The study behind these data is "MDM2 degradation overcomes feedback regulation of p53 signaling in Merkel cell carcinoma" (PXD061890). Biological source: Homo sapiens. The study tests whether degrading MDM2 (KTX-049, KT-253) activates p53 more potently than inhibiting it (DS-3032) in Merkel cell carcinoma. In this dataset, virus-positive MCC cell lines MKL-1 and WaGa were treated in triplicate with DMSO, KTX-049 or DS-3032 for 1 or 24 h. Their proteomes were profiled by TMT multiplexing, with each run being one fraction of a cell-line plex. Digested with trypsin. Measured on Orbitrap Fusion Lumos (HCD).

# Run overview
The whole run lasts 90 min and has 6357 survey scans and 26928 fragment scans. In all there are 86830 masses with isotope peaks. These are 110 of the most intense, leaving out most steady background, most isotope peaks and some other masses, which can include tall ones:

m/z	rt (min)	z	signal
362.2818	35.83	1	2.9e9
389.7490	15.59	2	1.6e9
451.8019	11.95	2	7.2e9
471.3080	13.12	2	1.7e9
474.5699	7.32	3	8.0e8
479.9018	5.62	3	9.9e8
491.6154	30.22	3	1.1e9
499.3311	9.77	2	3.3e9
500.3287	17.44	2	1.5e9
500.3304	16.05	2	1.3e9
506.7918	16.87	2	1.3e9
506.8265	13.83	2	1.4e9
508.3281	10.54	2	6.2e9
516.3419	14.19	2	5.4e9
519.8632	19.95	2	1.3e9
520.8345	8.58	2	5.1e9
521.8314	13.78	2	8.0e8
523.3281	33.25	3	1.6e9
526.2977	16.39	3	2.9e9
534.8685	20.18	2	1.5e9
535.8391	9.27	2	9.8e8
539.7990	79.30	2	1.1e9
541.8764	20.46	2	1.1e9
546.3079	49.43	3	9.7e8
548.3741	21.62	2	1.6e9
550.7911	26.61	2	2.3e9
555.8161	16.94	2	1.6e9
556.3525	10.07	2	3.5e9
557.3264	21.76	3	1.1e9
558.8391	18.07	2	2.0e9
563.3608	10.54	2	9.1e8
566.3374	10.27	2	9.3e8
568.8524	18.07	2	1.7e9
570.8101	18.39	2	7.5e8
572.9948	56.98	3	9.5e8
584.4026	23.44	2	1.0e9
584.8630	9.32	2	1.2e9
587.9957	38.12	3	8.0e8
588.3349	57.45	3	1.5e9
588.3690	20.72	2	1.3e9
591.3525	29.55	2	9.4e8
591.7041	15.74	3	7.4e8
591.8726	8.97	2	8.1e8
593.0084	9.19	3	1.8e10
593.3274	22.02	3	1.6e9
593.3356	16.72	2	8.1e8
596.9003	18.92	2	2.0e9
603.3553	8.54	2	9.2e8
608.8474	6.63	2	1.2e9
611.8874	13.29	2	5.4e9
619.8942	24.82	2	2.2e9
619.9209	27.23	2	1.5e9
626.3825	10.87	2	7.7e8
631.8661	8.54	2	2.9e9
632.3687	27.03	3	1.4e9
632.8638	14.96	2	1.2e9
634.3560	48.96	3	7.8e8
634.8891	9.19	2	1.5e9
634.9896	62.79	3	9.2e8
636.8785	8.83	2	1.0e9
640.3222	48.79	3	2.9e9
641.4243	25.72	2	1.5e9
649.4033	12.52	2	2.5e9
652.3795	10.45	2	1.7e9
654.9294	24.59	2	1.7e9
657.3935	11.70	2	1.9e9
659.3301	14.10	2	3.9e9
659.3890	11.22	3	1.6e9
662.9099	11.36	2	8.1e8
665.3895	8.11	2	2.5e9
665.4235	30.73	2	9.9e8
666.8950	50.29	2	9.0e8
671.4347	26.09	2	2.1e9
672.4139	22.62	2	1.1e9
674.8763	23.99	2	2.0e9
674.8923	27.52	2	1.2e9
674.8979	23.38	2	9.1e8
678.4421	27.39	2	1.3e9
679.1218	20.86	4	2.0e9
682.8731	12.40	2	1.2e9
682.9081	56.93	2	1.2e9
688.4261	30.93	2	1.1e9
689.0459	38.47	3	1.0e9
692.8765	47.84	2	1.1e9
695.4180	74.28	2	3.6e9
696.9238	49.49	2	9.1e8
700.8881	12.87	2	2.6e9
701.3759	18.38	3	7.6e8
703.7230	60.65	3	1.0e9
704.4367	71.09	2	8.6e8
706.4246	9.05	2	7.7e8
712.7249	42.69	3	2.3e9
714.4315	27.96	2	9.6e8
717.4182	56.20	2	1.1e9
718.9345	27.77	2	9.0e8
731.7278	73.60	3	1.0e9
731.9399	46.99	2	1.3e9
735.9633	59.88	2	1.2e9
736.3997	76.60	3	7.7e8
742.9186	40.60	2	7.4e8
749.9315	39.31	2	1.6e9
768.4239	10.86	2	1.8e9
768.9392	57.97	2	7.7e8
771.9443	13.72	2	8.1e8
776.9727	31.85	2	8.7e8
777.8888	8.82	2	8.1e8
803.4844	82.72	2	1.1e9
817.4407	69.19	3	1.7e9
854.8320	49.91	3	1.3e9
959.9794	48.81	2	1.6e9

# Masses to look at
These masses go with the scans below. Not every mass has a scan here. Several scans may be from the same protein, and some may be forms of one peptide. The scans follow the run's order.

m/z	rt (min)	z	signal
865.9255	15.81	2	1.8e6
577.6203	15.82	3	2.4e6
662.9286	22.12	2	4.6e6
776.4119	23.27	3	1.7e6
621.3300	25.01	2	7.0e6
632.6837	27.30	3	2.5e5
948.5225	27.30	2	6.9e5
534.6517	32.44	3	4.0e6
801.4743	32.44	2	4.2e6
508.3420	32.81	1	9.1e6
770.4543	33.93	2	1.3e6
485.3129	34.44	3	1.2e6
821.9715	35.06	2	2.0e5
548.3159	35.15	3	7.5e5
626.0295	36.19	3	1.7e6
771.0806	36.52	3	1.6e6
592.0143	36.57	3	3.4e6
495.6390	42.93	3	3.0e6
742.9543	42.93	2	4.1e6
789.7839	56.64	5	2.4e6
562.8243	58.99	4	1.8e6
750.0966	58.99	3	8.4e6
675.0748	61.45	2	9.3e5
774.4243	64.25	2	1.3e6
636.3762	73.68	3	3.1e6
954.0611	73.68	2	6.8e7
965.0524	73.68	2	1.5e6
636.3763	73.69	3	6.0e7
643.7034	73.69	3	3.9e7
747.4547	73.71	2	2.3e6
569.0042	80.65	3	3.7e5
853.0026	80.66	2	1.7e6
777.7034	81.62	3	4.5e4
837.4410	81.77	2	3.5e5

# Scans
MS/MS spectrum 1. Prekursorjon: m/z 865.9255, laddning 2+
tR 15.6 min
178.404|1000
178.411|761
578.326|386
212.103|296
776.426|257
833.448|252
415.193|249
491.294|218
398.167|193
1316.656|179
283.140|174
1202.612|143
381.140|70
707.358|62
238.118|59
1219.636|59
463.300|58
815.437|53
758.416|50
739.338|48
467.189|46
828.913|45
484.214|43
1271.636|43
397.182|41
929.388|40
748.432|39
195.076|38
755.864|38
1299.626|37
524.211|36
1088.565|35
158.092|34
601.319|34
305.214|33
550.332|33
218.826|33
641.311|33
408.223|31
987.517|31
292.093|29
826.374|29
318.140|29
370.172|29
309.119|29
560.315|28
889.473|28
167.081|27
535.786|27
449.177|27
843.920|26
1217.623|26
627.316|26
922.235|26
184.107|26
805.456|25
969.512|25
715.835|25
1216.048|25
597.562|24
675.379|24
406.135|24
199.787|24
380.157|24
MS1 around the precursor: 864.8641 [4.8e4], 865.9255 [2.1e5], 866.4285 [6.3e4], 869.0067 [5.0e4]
Peak labels:
- y3 +NAN, 318.140
- y4 +P, 415.193
- b1 +[+304.2071]-W, 491.294
- b2 +S, 578.326
- b3 +P, 675.379
- b4 +T, 776.426
- b5 +G, 833.448
- b7 +PG, 987.517
- b8 +T, 1088.565
- b9 +N, 1202.612
- b10 +N, 1316.656
- y4-H2O, 397.182
- y4-NH3, 398.167
- b2-H2O, 560.315
- b4-H2O, 758.416
- b5-H2O, 815.437
- b7-H2O, 969.512
- b10-NH3, 1299.626
- a1, 463.300
- a2, 550.332
- a4, 748.432
- a5, 805.456
- internal GPG, 212.103
- internal PNA, 283.140
- internal PGTN, 370.172
- internal PGTNN, 484.214
- tag ion, 305.214
Potential peptides:
- [+304.2071]-WSPTGPGTNNPNAN, very strong

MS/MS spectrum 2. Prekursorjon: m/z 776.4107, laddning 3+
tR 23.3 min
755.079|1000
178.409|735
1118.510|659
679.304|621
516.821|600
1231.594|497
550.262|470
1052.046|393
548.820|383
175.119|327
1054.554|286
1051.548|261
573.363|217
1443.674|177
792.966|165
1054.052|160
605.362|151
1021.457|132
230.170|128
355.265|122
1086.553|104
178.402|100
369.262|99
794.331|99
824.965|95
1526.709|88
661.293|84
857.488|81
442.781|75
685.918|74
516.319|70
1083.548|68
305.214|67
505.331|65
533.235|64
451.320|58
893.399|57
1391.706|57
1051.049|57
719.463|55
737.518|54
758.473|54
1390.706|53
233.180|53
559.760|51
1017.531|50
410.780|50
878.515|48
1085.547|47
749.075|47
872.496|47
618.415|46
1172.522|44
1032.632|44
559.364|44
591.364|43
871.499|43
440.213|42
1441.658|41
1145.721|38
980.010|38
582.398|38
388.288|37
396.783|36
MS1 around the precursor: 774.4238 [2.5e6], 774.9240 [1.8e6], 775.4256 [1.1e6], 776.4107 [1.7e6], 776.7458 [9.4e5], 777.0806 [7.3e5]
Peak labels:
- y1 +R, 175.119
- y4 +PYD, 550.262
- y5 +E, 679.304
- y6 +D, 794.331
- y7 +V, 893.399
- y9 +GA, 1021.457
- y10 +P, 1118.510
- y10++, 559.760
- y11 +L, 1231.594
- y13 +PD, 1443.674
- b1 +[+304.2071]-K[+304.2071], 737.518
- b1++, 369.262
- b2++ +M[+15.9949], 442.781
- b4++ +PD, 548.820
- b5++ +L, 605.362
- b10++, 824.965
- y4-NH3, 533.235
- y5-H2O, 661.293
- y14-CH4SO, 1526.709
- b4-CH4SO, 1032.632
- b5-CH4SO, 1145.721
- parent-CH4SO+++, 755.079
- internal PGAVD, 440.213
- tag ion, 305.214
Potential peptides:
- [+304.2071]-K[+304.2071]M[+15.9949]PDLPGAVDEPYDR, very strong

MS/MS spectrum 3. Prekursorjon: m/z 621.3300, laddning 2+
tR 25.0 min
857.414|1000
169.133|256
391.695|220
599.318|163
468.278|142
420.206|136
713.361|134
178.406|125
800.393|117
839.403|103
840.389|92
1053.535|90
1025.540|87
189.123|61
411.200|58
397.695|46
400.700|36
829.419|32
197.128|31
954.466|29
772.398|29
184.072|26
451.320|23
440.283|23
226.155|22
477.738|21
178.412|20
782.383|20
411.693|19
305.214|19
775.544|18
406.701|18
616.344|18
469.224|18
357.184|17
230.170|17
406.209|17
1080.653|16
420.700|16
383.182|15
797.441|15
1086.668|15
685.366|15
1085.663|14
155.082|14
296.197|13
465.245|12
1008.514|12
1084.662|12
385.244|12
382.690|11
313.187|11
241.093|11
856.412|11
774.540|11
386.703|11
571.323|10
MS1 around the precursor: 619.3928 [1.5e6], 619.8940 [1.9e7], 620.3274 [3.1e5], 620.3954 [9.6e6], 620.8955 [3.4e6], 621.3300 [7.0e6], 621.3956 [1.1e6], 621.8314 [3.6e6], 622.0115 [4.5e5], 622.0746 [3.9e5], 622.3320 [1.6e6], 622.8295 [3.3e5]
Peak labels:
- y2 +VA, 189.123
- y4 +PV, 385.244
- b1 +[+304.2071]-Y, 468.278
- b2 +M, 599.318
- b3 +N, 713.361
- b4 +S, 800.393
- b5 +G, 857.414
- b6 +P, 954.466
- b7 +V, 1053.535
- b4-H2O, 782.383
- b5-H2O, 839.403
- b5-NH3, 840.389
- a1, 440.283
- a2, 571.323
- a3, 685.366
- a4, 772.398
- a5, 829.419
- a7, 1025.540
- internal GP, 155.082
- internal PV-CO, 169.133
- internal PV, 197.128
- internal PVV, 296.197
- tag ion, 305.214
Potential peptides:
- [+304.2071]-YMNSGPVVA, very strong

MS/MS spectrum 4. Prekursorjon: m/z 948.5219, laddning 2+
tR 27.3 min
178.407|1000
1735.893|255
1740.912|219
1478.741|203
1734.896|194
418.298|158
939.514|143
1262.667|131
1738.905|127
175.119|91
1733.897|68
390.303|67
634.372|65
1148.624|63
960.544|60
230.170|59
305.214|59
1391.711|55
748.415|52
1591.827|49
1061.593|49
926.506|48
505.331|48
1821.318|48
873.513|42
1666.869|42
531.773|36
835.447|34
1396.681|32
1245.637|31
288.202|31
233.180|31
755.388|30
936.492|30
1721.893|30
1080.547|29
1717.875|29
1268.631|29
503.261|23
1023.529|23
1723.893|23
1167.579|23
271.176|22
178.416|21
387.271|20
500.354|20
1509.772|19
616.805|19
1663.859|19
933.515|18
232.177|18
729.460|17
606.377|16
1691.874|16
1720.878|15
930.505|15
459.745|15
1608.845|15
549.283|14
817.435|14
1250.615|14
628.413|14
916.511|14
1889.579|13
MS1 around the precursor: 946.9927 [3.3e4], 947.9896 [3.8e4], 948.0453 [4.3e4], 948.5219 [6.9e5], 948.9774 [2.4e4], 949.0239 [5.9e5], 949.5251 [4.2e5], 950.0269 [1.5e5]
Peak labels:
- y1 +R, 175.119
- y2 +L, 288.202
- y3 +V, 387.271
- y4 +L, 500.354
- y5 +Q, 628.413
- y6 +T, 729.460
- y8 +GS, 873.513
- y9 +S, 960.544
- y10 +T, 1061.593
- y11 +S, 1148.624
- y12 +N, 1262.667
- y13 +E, 1391.711
- y14 +S, 1478.741
- b1 +[+304.2071]-L, 418.298
- b2 +S, 505.331
- b3 +E, 634.372
- b4 +N, 748.415
- b5 +S, 835.447
- b6 +T, 936.492
- b7 +S, 1023.529
- b8 +G, 1080.547
- b9 +S, 1167.579
- b10 +T, 1268.631
- b11 +Q, 1396.681
- b12 +L, 1509.772
- b13 +V, 1608.845
- y2-NH3, 271.176
- y12-NH3, 1245.637
- b5-H2O, 817.435
- b10-H2O, 1250.615
- a1, 390.303
- a3, 606.377
- parent-H2O++, 939.514
- tag ion, 305.214
Potential peptides:
- [+304.2071]-LSENSTSGSTQLVLR, very strong

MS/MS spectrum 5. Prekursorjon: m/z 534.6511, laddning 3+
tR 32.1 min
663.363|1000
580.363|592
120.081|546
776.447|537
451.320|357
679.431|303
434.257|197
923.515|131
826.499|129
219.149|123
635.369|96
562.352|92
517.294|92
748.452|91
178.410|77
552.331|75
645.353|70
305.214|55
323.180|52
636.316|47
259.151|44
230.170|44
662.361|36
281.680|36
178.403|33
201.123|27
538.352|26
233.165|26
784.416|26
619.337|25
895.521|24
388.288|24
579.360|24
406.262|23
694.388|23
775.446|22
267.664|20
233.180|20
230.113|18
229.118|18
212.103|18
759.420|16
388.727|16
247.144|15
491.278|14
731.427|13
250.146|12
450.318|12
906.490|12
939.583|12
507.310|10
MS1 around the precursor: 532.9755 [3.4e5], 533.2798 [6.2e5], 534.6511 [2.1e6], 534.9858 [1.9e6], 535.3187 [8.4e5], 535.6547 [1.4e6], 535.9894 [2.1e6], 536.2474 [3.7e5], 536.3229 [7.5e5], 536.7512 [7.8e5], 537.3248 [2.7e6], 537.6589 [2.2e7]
Peak labels:
- y1 +K[+304.2071], 451.320
- y2 +E, 580.363
- y3 +V, 679.431
- y4 +F, 826.499
- y5 +I, 939.583
- b1 +[+304.2071]-E, 434.257
- b3 +TQ, 663.363
- b4 +I, 776.447
- b5 +F, 923.515
- y2-H2O, 562.352
- y2-H2O++, 281.680
- b2-H2O, 517.294
- b3-H2O, 645.353
- b4-NH3, 759.420
- b5-NH3, 906.490
- a1, 406.262
- a2, 507.310
- a3, 635.369
- a4, 748.452
- a5, 895.521
- internal VE-CO, 201.123
- internal TQ-H2O, 212.103
- internal FV-CO, 219.149
- internal VE, 229.118
- internal TQ, 230.113
- internal FV, 247.144
- immonium F, 120.081
- tag ion, 305.214
Potential peptides:
- [+304.2071]-ETQIFVEK[+304.2071], very strong

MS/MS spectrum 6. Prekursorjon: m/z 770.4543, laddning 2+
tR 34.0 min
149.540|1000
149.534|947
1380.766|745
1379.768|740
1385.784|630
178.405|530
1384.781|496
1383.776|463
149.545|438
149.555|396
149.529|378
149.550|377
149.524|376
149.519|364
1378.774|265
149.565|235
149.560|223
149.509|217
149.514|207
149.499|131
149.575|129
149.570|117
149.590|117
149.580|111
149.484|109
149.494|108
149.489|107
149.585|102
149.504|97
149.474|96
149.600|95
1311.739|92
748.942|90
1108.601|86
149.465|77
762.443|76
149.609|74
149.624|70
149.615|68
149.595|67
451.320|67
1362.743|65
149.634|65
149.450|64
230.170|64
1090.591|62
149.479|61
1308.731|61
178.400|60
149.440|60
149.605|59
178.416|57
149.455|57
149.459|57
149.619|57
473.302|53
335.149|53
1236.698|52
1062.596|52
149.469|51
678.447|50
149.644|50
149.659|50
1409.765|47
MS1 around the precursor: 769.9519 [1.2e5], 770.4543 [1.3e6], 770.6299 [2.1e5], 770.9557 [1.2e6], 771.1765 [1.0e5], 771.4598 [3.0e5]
Peak labels: no assignments
Potential peptides: unidentified

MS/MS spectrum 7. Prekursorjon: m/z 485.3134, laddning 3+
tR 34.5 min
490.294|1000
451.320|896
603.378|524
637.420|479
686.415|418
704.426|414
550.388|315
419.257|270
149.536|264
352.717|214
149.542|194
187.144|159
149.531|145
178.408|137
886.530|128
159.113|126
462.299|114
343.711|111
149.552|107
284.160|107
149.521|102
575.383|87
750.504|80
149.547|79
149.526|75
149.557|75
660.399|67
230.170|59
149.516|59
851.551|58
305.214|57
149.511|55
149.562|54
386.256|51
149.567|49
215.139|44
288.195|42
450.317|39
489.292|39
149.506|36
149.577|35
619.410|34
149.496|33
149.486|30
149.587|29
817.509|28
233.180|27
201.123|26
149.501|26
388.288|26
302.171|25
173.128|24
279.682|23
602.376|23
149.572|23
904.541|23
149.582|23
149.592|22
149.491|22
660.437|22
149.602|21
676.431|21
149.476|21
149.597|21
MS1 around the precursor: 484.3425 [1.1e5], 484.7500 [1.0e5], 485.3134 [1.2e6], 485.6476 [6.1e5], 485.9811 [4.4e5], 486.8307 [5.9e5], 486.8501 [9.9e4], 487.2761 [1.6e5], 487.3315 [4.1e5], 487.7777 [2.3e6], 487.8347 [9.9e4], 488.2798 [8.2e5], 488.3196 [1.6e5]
Peak labels:
- y1 +K[+304.2071], 451.320
- y2 +V, 550.388
- y3 +S, 637.420
- y4 +L, 750.504
- y5 +T, 851.551
- b1 +[+304.2071]-N, 419.257
- b2 +A, 490.294
- b3 +I, 603.378
- b4 +T, 704.426
- b5 +L, 817.509
- b6 +S, 904.541
- y3-H2O, 619.410
- b4-H2O, 686.415
- b6-H2O, 886.530
- a2, 462.299
- a3, 575.383
- a4, 676.431
- internal LS-CO, 173.128
- internal IT-CO, 187.144
- internal LS, 201.123
- internal IT, 215.139
- internal TLS-H2O, 284.160
- internal TLS, 302.171
- tag ion, 305.214
Potential peptides:
- [+304.2071]-NAITLSVK[+304.2071], very strong

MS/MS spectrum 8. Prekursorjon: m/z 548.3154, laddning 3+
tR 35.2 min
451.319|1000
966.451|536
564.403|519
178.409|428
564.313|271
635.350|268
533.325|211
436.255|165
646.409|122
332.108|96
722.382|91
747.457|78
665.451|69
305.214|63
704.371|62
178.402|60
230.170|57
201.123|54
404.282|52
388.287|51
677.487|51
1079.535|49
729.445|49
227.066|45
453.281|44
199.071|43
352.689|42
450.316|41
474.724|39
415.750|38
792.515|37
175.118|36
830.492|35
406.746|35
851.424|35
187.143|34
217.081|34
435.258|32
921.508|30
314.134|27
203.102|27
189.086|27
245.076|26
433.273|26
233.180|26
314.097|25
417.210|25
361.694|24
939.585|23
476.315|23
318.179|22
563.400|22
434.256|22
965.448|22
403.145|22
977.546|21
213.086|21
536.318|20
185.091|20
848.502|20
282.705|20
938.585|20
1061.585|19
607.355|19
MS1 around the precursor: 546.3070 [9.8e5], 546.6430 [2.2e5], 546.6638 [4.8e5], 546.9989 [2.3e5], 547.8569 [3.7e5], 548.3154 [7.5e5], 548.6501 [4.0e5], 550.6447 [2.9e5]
Peak labels:
- y1 +K[+304.2071], 451.319
- y2 +L, 564.403
- y2++, 282.705
- y3 +L, 677.487
- y4 +D, 792.515
- b1 +[+304.2071]-M, 436.255
- b2 +Q, 564.313
- b3 +A, 635.350
- b4 +S, 722.382
- b5 +E, 851.424
- b6 +D, 966.451
- b7 +L, 1079.535
- b4-H2O, 704.371
- a2, 536.318
- a3, 607.355
- internal SE-CO, 189.086
- internal SE-H2O, 199.071
- internal SE, 217.081
- internal ED-H2O, 227.066
- internal ED, 245.076
- internal SED-H2O, 314.097
- internal SED, 332.108
- internal ASED, 403.145
- tag ion, 305.214
Potential peptides:
- [+304.2071]-MQASEDLLK[+304.2071], very strong

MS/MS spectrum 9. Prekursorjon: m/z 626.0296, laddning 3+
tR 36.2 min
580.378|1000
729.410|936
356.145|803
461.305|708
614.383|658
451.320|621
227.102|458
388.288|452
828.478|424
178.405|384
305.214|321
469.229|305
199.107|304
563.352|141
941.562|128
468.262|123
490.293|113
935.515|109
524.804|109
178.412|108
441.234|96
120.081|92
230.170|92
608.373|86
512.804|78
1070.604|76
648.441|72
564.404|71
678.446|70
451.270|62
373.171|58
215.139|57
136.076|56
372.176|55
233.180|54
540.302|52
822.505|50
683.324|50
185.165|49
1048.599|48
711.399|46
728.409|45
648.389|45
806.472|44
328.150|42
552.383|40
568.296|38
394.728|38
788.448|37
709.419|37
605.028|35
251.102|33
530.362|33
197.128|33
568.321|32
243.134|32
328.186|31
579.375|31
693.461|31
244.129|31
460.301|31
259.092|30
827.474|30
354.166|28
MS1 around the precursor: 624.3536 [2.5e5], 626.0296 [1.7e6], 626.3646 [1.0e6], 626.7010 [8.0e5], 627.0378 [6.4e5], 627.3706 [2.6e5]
Peak labels:
- y1 +K[+304.2071], 451.320
- y2 +Y, 614.383
- y3 +D, 729.410
- y4 +V, 828.478
- y5 +L, 941.562
- y6 +E, 1070.604
- b2 +FK[+304.2071], 580.378
- b4 +PE, 806.472
- b5 +E, 935.515
- b5++, 468.262
- b6 +L, 1048.599
- b6++, 524.804
- y3-H2O, 711.399
- b2-NH3, 563.352
- a2, 552.383
- internal PE-CO, 199.107
- internal EL-CO, 215.139
- internal PE, 227.102
- internal EL, 243.134
- internal EE, 259.092
- internal LVD, 328.186
- internal EEL-H2O, 354.166
- internal PEE, 356.145
- internal EEL, 372.176
- internal PEEL, 469.229
- internal K[+304.2071]P, 530.362
- internal PEELV, 568.296
- internal PEELVD, 683.324
- internal K[+304.2071]PEE, 788.448
- immonium F, 120.081
- immonium Y, 136.076
- tag ion, 305.214
Potential peptides:
- FK[+304.2071]PEELVDYK[+304.2071], very strong

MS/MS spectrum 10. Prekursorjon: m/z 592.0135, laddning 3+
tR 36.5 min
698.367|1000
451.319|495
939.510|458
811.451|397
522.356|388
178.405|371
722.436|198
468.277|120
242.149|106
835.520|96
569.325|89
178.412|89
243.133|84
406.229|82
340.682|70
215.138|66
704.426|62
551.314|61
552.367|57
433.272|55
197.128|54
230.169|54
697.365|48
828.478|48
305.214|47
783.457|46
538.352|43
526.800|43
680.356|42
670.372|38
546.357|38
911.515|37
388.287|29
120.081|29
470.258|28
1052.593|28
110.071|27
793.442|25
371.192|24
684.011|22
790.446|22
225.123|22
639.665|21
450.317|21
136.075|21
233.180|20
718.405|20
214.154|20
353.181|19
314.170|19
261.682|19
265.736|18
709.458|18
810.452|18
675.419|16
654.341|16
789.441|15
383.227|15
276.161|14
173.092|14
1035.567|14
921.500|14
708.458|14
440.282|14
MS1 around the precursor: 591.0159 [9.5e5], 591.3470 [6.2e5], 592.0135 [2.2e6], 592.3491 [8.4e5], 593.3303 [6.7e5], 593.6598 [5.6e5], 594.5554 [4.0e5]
Peak labels:
- y1 +K[+304.2071], 451.319
- y2 +A, 522.356
- y2++, 261.682
- y4 +EA, 722.436
- y5 +L, 835.520
- b1 +[+304.2071]-Y, 468.277
- b2 +T, 569.325
- b3 +E, 698.367
- b4 +L, 811.451
- b5 +Q, 939.510
- b6 +L, 1052.593
- y4-H2O, 704.426
- b2-H2O, 551.314
- b3-H2O, 680.356
- b4-H2O, 793.442
- b5-H2O, 921.500
- b6-NH3, 1035.567
- a1, 440.282
- a3, 670.372
- a4, 783.457
- a5, 911.515
- internal LQ-CO, 214.154
- internal EL-CO, 215.138
- internal EL-H2O, 225.123
- internal LQ, 242.149
- internal EL, 243.133
- internal LEA, 314.170
- internal ELQ-H2O, 353.181
- internal ELQ, 371.192
- immonium Y, 136.075
- tag ion, 305.214
Potential peptides:
- [+304.2071]-YTELQLEAAK[+304.2071], very strong

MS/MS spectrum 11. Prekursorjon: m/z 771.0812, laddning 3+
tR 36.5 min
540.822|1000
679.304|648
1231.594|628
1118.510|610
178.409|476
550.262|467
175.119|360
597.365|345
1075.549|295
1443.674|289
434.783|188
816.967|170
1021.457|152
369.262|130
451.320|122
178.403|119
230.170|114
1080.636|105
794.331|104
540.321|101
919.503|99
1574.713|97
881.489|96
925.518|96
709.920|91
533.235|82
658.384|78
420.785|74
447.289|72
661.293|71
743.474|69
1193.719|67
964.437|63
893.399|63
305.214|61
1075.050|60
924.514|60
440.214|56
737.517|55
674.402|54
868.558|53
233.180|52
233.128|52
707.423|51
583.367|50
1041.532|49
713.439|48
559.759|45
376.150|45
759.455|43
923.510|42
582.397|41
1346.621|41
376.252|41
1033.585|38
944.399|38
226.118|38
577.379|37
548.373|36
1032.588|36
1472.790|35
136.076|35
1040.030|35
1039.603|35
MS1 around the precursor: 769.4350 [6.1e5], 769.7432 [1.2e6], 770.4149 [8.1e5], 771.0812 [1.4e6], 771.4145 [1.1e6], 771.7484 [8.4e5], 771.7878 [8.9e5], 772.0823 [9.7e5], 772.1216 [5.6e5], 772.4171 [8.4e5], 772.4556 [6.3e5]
Compared with scan 2, this peptide measures about 15.99 Da lighter. Shared peaks include that scan's y5, y6, y7, y9, y10, y10++, y11 and y13. Moved by the same mass, divided by the ion's charge: scan 2's b2++ to 434.783, b4++ to 540.822, b5++ to 597.365, b10++ to 816.967.
Peak labels:
- y1 +R, 175.119
- y4 +PYD, 550.262
- y5 +E, 679.304
- y6 +D, 794.331
- y7 +V, 893.399
- y8 +A, 964.437
- y9 +G, 1021.457
- y10 +P, 1118.510
- y10++, 559.759
- y11 +L, 1231.594
- y12 +D, 1346.621
- y13 +P, 1443.674
- y14 +M, 1574.713
- b1 +[+304.2071]-K[+304.2071], 737.517
- b1++, 369.262
- b2 +M, 868.558
- b2++, 434.783
- b4 +PD, 1080.636
- b4++, 540.822
- b5 +L, 1193.719
- b5++, 597.365
- b7++ +PG, 674.402
- b8++ +A, 709.920
- b9++ +V, 759.455
- b10++ +D, 816.967
- b11++ +E, 881.489
- y4-NH3, 533.235
- y5-H2O, 661.293
- internal PGA, 226.118
- internal PYD, 376.150
- internal PGAVD, 440.214
- immonium Y, 136.076
- tag ion, 305.214
Potential peptides:
- [+304.2071]-K[+304.2071]MPDLPGAVDEPYDR, very strong

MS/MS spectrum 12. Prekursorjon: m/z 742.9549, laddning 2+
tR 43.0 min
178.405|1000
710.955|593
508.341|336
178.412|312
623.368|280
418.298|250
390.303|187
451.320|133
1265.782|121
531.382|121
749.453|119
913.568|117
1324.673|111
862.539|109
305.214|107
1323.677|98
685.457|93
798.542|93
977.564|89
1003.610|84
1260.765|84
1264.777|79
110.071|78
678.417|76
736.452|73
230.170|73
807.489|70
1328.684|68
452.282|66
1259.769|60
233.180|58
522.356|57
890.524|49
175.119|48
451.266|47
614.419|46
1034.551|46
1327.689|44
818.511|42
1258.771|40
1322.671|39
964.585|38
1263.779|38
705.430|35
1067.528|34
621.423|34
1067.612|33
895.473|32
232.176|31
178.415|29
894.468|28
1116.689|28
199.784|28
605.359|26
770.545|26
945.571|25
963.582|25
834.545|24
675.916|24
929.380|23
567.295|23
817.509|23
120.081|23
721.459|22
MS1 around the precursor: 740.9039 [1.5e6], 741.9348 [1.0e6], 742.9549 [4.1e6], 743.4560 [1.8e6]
Peak labels:
- y1 +K[+304.2071], 451.320
- y2 +G, 508.341
- y3 +N[+0.9840], 623.368
- y4 +I, 736.452
- y5 +A, 807.489
- y7 +LM[+15.9949], 1067.612
- b1 +[+304.2071]-I, 418.298
- b2 +L, 531.382
- b3 +M[+15.9949], 678.417
- b4 +A, 749.453
- b5 +I, 862.539
- b6 +N[+0.9840], 977.564
- y3-H2O, 605.359
- y6-CH4SO, 890.524
- y7-CH4SO, 1003.610
- b3-CH4SO, 614.419
- b4-CH4SO, 685.457
- b5-CH4SO, 798.542
- b6-CH4SO, 913.568
- a1, 390.303
- a4, 721.459
- a5, 834.545
- parent-CH4SO++, 710.955
- tag ion, 305.214
Potential peptides:
- [+304.2071]-ILM[+15.9949]AIN[+0.9840]GK[+304.2071], very strong

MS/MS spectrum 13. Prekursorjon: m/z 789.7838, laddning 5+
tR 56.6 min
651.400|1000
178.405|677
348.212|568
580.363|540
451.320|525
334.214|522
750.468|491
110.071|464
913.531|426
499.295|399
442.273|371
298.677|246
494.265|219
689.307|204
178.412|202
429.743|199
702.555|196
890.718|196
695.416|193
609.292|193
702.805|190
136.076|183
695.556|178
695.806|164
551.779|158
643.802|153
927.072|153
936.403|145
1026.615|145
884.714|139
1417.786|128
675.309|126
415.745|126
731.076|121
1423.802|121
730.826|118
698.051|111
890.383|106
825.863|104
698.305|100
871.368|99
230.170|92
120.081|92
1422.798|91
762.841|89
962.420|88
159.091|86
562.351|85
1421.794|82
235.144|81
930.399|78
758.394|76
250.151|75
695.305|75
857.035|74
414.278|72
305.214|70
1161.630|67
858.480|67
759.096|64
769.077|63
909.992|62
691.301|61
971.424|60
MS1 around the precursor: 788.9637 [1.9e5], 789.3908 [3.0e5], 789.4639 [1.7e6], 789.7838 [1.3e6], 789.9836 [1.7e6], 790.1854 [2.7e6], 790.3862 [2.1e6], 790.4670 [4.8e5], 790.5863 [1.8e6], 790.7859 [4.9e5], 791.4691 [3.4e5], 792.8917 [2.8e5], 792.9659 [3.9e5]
Peak labels:
- y1 +K[+304.2071], 451.320
- y2 +E, 580.363
- y3 +A, 651.400
- y4 +V, 750.468
- y5 +Y, 913.531
- y6 +L, 1026.615
- b1 +[+304.2071]-H, 442.273
- b2 +G, 499.295
- b2++, 250.151
- b3++ +P, 298.677
- b4 +V, 695.416
- b4++, 348.212
- b5 +Y, 858.480
- b5++, 429.743
- b6++ +E, 494.265
- b7++ +D, 551.779
- b8++ +D, 609.292
- b9++ +C[+57.0215], 689.307
- b10++ +F, 762.841
- b12++ +GC[+57.0215], 871.368
- b14++ +LS, 971.424
- b20+++, 890.383
- y2-H2O, 562.351
- b14-H2O++, 962.420
- a1, 414.278
- immonium H, 110.071
- immonium F, 120.081
- immonium Y, 136.076
- immonium W, 159.091
- tag ion, 305.214
- b20+++ M+1, 890.718
Potential peptides:
- [+304.2071]-HGPVYEDDC[+57.0215]FGC[+57.0215]LSWSHSETHLLYVAEK[+304.2071], very strong

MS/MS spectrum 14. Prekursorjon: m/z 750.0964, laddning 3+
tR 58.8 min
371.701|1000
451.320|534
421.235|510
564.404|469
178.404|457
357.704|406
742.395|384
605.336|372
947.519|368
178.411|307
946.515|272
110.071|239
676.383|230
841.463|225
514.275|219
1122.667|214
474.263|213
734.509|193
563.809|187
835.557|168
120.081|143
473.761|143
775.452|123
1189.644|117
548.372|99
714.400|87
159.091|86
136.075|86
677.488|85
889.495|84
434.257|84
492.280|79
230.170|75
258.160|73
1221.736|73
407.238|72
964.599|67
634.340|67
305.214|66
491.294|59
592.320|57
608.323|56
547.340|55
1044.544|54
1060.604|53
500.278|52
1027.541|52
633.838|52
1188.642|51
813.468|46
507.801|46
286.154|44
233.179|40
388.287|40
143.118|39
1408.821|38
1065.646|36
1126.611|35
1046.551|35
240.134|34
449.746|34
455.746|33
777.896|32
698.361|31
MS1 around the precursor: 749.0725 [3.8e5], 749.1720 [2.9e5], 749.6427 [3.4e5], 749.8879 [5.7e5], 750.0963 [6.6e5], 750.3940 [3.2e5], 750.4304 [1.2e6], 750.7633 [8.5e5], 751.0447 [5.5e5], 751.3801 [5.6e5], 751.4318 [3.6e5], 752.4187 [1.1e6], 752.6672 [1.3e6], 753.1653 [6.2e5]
Peak labels:
- y1 +K[+304.2071], 451.320
- y2 +L, 564.404
- y3 +I, 677.488
- y4 +G, 734.509
- y5 +T, 835.557
- y6 +E, 964.599
- y7 +T, 1065.646
- y8 +G, 1122.667
- y9 +V, 1221.736
- b1 +[+304.2071]-W, 491.294
- b2 +N, 605.336
- b3 +H, 742.395
- b3++, 371.701
- b4 +V, 841.463
- b4++, 421.235
- b5 +W, 1027.541
- b5++, 514.275
- b6 +V, 1126.611
- b6++, 563.809
- b7++ +G, 592.320
- y12-H2O++, 813.468
- b8-H2O++, 633.838
- b9-H2O++, 698.361
- a3, 714.400
- internal VW-CO, 258.160
- internal VW, 286.154
- immonium H, 110.071
- immonium W, 159.091
- tag ion, 305.214
- b8-H2O++ M+1, 634.340
Potential peptides:
- [+304.2071]-WNHVWVGTETGILK[+304.2071], very strong

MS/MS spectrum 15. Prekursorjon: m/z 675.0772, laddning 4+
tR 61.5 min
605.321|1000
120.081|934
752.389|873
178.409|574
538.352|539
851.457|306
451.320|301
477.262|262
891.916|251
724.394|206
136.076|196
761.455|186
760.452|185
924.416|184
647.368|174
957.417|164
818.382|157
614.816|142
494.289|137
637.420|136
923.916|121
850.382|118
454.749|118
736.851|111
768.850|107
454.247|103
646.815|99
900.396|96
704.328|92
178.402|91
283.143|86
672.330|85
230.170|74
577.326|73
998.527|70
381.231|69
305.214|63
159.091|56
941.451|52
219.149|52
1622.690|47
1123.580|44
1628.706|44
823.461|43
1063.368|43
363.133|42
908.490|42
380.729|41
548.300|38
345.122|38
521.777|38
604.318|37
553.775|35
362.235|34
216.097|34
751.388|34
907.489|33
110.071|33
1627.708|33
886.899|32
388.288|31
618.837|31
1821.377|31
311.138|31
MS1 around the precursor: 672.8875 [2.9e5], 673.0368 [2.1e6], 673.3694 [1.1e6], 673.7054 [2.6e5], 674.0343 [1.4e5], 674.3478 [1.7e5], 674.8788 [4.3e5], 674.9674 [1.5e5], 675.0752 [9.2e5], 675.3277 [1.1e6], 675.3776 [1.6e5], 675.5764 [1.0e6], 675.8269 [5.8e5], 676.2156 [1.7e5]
Peak labels: no assignments
Potential peptides: none found

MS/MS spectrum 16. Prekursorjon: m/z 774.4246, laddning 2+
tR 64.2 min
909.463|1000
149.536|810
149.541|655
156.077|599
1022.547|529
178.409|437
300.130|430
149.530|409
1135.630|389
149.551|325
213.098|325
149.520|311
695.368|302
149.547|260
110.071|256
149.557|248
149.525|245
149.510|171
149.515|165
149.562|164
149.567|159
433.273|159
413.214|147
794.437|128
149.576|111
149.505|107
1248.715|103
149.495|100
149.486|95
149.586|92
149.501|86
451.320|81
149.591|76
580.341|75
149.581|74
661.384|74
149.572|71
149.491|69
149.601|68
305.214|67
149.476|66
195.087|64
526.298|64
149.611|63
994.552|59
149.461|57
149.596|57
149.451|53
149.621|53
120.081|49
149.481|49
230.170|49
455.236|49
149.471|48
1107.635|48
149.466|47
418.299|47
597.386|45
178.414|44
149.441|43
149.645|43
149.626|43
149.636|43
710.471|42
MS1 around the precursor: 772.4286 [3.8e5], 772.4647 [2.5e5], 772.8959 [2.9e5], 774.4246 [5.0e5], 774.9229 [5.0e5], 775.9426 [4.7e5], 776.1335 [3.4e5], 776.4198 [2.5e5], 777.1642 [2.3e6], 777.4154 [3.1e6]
Peak labels:
- y1 +H, 156.077
- y2 +G, 213.098
- y3 +S, 300.130
- y4 +I, 413.214
- y5 +L, 526.298
- b1 +[+304.2071]-Q, 433.273
- b2 +F, 580.341
- b3 +D, 695.368
- b4 +V, 794.437
- b5 +D, 909.463
- b6 +I, 1022.547
- b7 +L, 1135.630
- b8 +I, 1248.715
- y2-H2O, 195.087
- a6, 994.552
- a7, 1107.635
- immonium H, 110.071
- immonium F, 120.081
- tag ion, 305.214
Potential peptides:
- [+304.2071]-QFDVDILISGH, very strong

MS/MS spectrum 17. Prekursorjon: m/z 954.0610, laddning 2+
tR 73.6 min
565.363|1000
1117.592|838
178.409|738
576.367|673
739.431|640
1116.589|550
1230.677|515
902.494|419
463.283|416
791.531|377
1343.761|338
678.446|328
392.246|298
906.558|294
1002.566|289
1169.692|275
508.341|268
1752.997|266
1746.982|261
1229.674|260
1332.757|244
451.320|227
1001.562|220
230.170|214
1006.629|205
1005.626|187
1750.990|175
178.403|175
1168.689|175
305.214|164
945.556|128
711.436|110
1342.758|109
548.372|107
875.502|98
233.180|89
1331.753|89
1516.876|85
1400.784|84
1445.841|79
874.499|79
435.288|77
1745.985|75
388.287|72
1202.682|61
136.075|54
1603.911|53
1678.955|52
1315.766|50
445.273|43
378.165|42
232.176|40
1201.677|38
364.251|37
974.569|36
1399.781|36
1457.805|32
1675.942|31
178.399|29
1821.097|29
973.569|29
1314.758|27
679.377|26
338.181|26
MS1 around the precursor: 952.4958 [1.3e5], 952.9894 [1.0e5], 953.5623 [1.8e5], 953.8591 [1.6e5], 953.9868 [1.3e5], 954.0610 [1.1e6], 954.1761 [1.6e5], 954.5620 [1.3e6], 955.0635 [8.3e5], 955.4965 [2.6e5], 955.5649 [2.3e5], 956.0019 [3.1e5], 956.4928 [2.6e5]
Peak labels:
- y1 +K[+304.2071], 451.320
- y2 +G, 508.341
- y3 +G, 565.363
- y4 +I, 678.446
- y5 +L, 791.531
- y6 +D, 906.558
- y7 +V, 1005.626
- y8 +Y, 1168.689
- y9 +Y, 1331.753
- b1 +[+304.2071]-S, 392.246
- b2 +A, 463.283
- b3 +L, 576.367
- b4 +Y, 739.431
- b5 +Y, 902.494
- b6 +V, 1001.562
- b7 +D, 1116.589
- b8 +L, 1229.674
- b9 +I, 1342.758
- b10 +G, 1399.781
- b2-H2O, 445.273
- a1, 364.251
- a2, 435.288
- a3, 548.372
- a4, 711.436
- a5, 874.499
- a6, 973.569
- a8, 1201.677
- a9, 1314.758
- internal YVD, 378.165
- immonium Y, 136.075
- tag ion, 305.214
- y7 M+1, 1006.629
Potential peptides:
- [+304.2071]-SALYYVDLIGGK[+304.2071], very strong

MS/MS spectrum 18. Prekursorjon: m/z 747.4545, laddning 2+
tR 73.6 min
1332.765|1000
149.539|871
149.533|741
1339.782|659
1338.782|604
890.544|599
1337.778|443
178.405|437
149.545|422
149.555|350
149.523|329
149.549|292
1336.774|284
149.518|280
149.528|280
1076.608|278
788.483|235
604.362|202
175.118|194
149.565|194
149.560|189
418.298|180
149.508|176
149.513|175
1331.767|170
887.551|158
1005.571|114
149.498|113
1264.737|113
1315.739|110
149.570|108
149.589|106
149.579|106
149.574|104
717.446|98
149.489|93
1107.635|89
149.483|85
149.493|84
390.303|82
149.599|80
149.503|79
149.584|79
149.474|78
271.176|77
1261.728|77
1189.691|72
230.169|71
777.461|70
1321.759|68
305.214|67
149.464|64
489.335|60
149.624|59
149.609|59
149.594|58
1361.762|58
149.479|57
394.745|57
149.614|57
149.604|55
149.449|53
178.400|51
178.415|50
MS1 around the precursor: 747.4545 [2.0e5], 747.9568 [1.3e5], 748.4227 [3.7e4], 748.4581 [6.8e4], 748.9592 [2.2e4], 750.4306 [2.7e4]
Peak labels:
- y1 +R, 175.118
- y7, 777.461
- y8 +L, 890.544
- y9 +D, 1005.571
- y10 +A, 1076.608
- b1 +[+304.2071]-L, 418.298
- b2 +A, 489.335
- b3 +D, 604.362
- b4 +L, 717.446
- b5 +A, 788.483
- b6 +V, 887.551
- b8 +YG, 1107.635
- y2-NH3, 271.176
- a1, 390.303
- tag ion, 305.214
Potential peptides:
- [+304.2071]-LADLAVYGVLR, very strong

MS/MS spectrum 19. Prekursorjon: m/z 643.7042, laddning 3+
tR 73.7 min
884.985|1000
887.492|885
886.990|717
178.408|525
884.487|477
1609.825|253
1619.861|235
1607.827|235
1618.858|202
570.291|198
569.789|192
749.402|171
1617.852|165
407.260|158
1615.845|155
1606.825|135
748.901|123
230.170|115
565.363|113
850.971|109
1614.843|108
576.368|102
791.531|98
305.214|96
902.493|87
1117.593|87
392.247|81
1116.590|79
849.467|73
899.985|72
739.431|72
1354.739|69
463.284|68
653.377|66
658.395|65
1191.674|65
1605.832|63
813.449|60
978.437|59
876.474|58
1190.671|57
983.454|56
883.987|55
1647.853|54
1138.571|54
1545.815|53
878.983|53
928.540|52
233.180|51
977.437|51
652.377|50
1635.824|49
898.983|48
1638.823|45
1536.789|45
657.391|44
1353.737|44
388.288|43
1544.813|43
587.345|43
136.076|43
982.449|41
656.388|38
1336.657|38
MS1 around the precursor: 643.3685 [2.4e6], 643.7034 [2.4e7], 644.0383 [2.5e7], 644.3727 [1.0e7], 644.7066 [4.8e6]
Against scan 17, the neutral mass is about 21.98 Da heavier. Recurring here: scan 17's b1, b2, b3, b4, b5, y3 and y5. Shifted by that mass: that scan's b7 to 1138.571, y6 to 928.540, y8 to 1190.671, y9 to 1353.737.
Peak labels:
- y3 +GGK[+304.2071], 565.363
- y5 +LI, 791.531
- y6 +D[+21.9819], 928.540
- y8 +YV, 1190.671
- y9 +Y, 1353.737
- b1 +[+304.2071]-S, 392.247
- b2 +A, 463.284
- b3 +L, 576.368
- b4 +Y, 739.431
- b5 +Y, 902.493
- b7 +VD[+21.9819], 1138.571
- b5-H2O, 884.487
- immonium Y, 136.076
- tag ion, 305.214
- y8 M+1, 1191.674
- y9 M+1, 1354.739
Potential peptides:
- [+304.2071]-SALYYVDLIGGK[+304.2071] with a sodium ion in place of a proton (+21.982 Da); the site is not settled, strong

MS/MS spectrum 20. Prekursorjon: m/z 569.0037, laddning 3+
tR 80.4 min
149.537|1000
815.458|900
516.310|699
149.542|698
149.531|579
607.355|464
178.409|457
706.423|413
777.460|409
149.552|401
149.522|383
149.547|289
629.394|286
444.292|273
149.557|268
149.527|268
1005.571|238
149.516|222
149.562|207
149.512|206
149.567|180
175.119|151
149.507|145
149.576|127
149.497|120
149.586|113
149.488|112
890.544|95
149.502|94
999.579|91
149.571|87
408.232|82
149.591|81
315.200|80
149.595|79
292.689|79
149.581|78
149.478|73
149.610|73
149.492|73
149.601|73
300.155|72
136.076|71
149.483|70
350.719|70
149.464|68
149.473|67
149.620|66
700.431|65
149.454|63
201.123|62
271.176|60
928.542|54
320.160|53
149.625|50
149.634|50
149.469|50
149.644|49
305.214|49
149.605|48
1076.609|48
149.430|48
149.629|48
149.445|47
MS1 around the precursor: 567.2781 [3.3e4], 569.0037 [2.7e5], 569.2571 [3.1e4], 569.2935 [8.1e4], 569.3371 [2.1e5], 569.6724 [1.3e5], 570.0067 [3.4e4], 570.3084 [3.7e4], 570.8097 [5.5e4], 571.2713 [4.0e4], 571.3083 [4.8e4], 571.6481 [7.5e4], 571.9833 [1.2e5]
Relative to scan 18, the neutral mass is about 211.09 Da heavier. The peaks in common include scan 18's y1, y7, y8, y9 and y10. Moved by the same mass: scan 18's b1 to 629.394 (b3 here), b2 to 700.431 (b4 here), b3 to 815.458 (b5 here), b4 to 928.542 (b6 here), b5 to 999.579 (b7 here).
Peak labels:
- y1 +R, 175.119
- y4 +GVL, 444.292
- y5 +Y, 607.355
- y6 +V, 706.423
- y7 +A, 777.460
- y8 +L, 890.544
- y9 +D, 1005.571
- y10 +A, 1076.609
- b2 +[+304.2071]-PN, 516.310
- b3 +L, 629.394
- b4 +A, 700.431
- b5 +D, 815.458
- b6 +L, 928.542
- b7 +A, 999.579
- y2-NH3, 271.176
- internal LAD, 300.155
- internal VYG, 320.160
- immonium Y, 136.076
- tag ion, 305.214
Potential peptides:
- [+304.2071]-PNLADLAVYGVLR, very strong

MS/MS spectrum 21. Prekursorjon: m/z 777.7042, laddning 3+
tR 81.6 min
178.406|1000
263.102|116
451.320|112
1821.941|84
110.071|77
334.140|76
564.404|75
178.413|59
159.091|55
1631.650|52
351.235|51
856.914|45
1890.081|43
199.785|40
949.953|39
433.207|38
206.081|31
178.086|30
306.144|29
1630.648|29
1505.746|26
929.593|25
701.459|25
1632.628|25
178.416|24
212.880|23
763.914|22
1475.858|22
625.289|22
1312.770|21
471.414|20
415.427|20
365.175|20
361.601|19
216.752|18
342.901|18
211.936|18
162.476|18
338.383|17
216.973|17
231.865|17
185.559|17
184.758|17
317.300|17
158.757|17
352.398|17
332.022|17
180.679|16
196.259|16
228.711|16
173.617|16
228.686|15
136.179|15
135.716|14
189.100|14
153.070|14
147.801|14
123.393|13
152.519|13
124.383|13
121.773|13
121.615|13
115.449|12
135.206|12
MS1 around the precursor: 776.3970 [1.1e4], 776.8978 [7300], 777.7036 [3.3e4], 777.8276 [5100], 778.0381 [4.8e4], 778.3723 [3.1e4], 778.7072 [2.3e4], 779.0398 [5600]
Peak labels: no assignments
Potential peptides: no reliable match

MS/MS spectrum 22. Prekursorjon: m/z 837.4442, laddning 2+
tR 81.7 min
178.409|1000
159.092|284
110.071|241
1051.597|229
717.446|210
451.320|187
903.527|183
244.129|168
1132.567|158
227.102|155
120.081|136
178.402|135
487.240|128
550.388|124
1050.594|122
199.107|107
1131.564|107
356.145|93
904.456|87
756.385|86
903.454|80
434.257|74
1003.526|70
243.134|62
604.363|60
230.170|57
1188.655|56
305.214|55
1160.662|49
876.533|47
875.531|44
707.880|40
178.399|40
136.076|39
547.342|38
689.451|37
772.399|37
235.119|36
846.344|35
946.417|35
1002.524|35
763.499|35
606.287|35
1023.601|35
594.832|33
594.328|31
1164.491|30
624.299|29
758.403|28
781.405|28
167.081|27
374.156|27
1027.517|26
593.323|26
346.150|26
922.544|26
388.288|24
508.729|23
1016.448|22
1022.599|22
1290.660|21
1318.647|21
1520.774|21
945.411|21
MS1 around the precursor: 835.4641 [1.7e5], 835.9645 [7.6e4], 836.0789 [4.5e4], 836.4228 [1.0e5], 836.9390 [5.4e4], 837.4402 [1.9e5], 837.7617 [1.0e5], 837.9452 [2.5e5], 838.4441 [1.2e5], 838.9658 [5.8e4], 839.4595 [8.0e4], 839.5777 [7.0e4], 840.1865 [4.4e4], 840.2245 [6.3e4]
Peak labels:
- y4, 487.240
- y5 +H, 624.299
- b1 +[+304.2071]-E, 434.257
- b2 +I, 547.342
- b3 +G, 604.363
- b4 +L, 717.446
- b5 +W, 903.527
- b6 +F, 1050.594
- b7++ +H, 594.328
- y2-H2O, 243.134
- y5-H2O, 606.287
- a4, 689.451
- a5, 875.531
- a6, 1022.599
- internal PEE, 356.145
- immonium H, 110.071
- immonium F, 120.081
- immonium W, 159.092
- tag ion, 305.214
- b7++ M+1, 594.832
- a5 M+1, 876.533
Potential peptides:
- [+304.2071]-EIGLWFHPEEL, very strong

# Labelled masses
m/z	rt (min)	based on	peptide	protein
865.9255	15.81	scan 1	[+304.2071]-WSPTGPGTNNPNAN	TBL1XR1
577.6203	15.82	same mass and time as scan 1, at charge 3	[+304.2071]-WSPTGPGTNNPNAN	TBL1XR1
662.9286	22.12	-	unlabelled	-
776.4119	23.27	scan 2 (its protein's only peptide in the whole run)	[+304.2071]-K[+304.2071]M[+15.9949]PDLPGAVDEPYDR	KYAT1 (rests on one peptide)
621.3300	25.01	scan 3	[+304.2071]-YMNSGPVVA	a variant or close relative of NME1
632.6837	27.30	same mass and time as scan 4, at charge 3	[+304.2071]-LSENSTSGSTQLVLR	TBL1XR1
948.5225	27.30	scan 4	[+304.2071]-LSENSTSGSTQLVLR	TBL1XR1
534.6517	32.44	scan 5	[+304.2071]-ETQIFVEK[+304.2071]	RBM26
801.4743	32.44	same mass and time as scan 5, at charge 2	[+304.2071]-ETQIFVEK[+304.2071]	RBM26
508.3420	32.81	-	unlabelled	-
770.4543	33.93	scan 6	unlabelled	-
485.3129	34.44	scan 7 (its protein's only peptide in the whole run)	[+304.2071]-NAITLSVK[+304.2071]	PRR5 (rests on one peptide)
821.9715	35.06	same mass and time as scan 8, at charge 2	[+304.2071]-MQASEDLLK[+304.2071]	NME1 (or a close relative)
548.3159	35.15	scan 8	[+304.2071]-MQASEDLLK[+304.2071]	NME1 (or a close relative)
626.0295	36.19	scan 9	FK[+304.2071]PEELVDYK[+304.2071]	a variant or close relative of NME1
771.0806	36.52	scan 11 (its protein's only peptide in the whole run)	[+304.2071]-K[+304.2071]MPDLPGAVDEPYDR	KYAT1 (rests on one peptide)
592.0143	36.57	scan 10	[+304.2071]-YTELQLEAAK[+304.2071]	RBM26
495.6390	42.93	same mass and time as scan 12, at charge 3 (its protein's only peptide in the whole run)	[+304.2071]-ILM[+15.9949]AIN[+0.9840]GK[+304.2071]	PGRMC1 (rests on one peptide)
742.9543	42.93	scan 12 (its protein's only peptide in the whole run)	[+304.2071]-ILM[+15.9949]AIN[+0.9840]GK[+304.2071]	PGRMC1 (rests on one peptide)
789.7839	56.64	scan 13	[+304.2071]-HGPVYEDDC[+57.0215]FGC[+57.0215]LSWSHSETHLLYVAEK[+304.2071]	APEH
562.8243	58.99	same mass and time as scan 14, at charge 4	[+304.2071]-WNHVWVGTETGILK[+304.2071]	WDR74
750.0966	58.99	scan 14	[+304.2071]-WNHVWVGTETGILK[+304.2071]	WDR74
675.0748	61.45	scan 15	unlabelled	-
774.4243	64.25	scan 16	[+304.2071]-QFDVDILISGH	VPS29
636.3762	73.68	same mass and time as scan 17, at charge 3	[+304.2071]-SALYYVDLIGGK[+304.2071]	APEH
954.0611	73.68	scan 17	[+304.2071]-SALYYVDLIGGK[+304.2071]	APEH
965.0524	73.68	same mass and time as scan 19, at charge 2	[+304.2071]-SALYYVDLIGGK[+304.2071] plus a sodium ion in place of a proton (+21.982 Da), site not determined	APEH
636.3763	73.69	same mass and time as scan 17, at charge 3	[+304.2071]-SALYYVDLIGGK[+304.2071]	APEH
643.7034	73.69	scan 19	[+304.2071]-SALYYVDLIGGK[+304.2071], carrying a sodium ion in place of a proton (+21.982 Da) at an undetermined site	APEH
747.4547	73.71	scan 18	[+304.2071]-LADLAVYGVLR	PTGES2
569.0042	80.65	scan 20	[+304.2071]-PNLADLAVYGVLR	PTGES2
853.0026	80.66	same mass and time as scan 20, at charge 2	[+304.2071]-PNLADLAVYGVLR	PTGES2
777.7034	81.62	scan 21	unlabelled	-
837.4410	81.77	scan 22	[+304.2071]-EIGLWFHPEEL	NME1

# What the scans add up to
- Scans 1 and 4: 2 peptides of F-box-like/WD repeat-containing protein TBL1XR1 (TBL1XR1, Q9BZK7). These scans cover residues 198-212 and 399-412 of its 514 residues.
- Scans 3, 8, 9 and 22: 4 peptides of Nucleoside diphosphate kinase A (NME1, P15531) or of its close relatives.
- Scans 5 and 10: 2 peptides of RNA-binding protein 26 (RBM26, Q5T8P6). These scans cover residues 64-71 and 838-847 of its 1007 residues.
- Scans 13, 17 and 19: 2 peptides of Acylamino-acid-releasing enzyme (APEH, P13798). These scans cover residues 141-168 and 280-291 of its 732 residues.
- Scans 18 and 20: 2 peptides of Prostaglandin E synthase 2 (PTGES2, Q9H7Z7). These scans cover residues 330-342 of its 377 residues.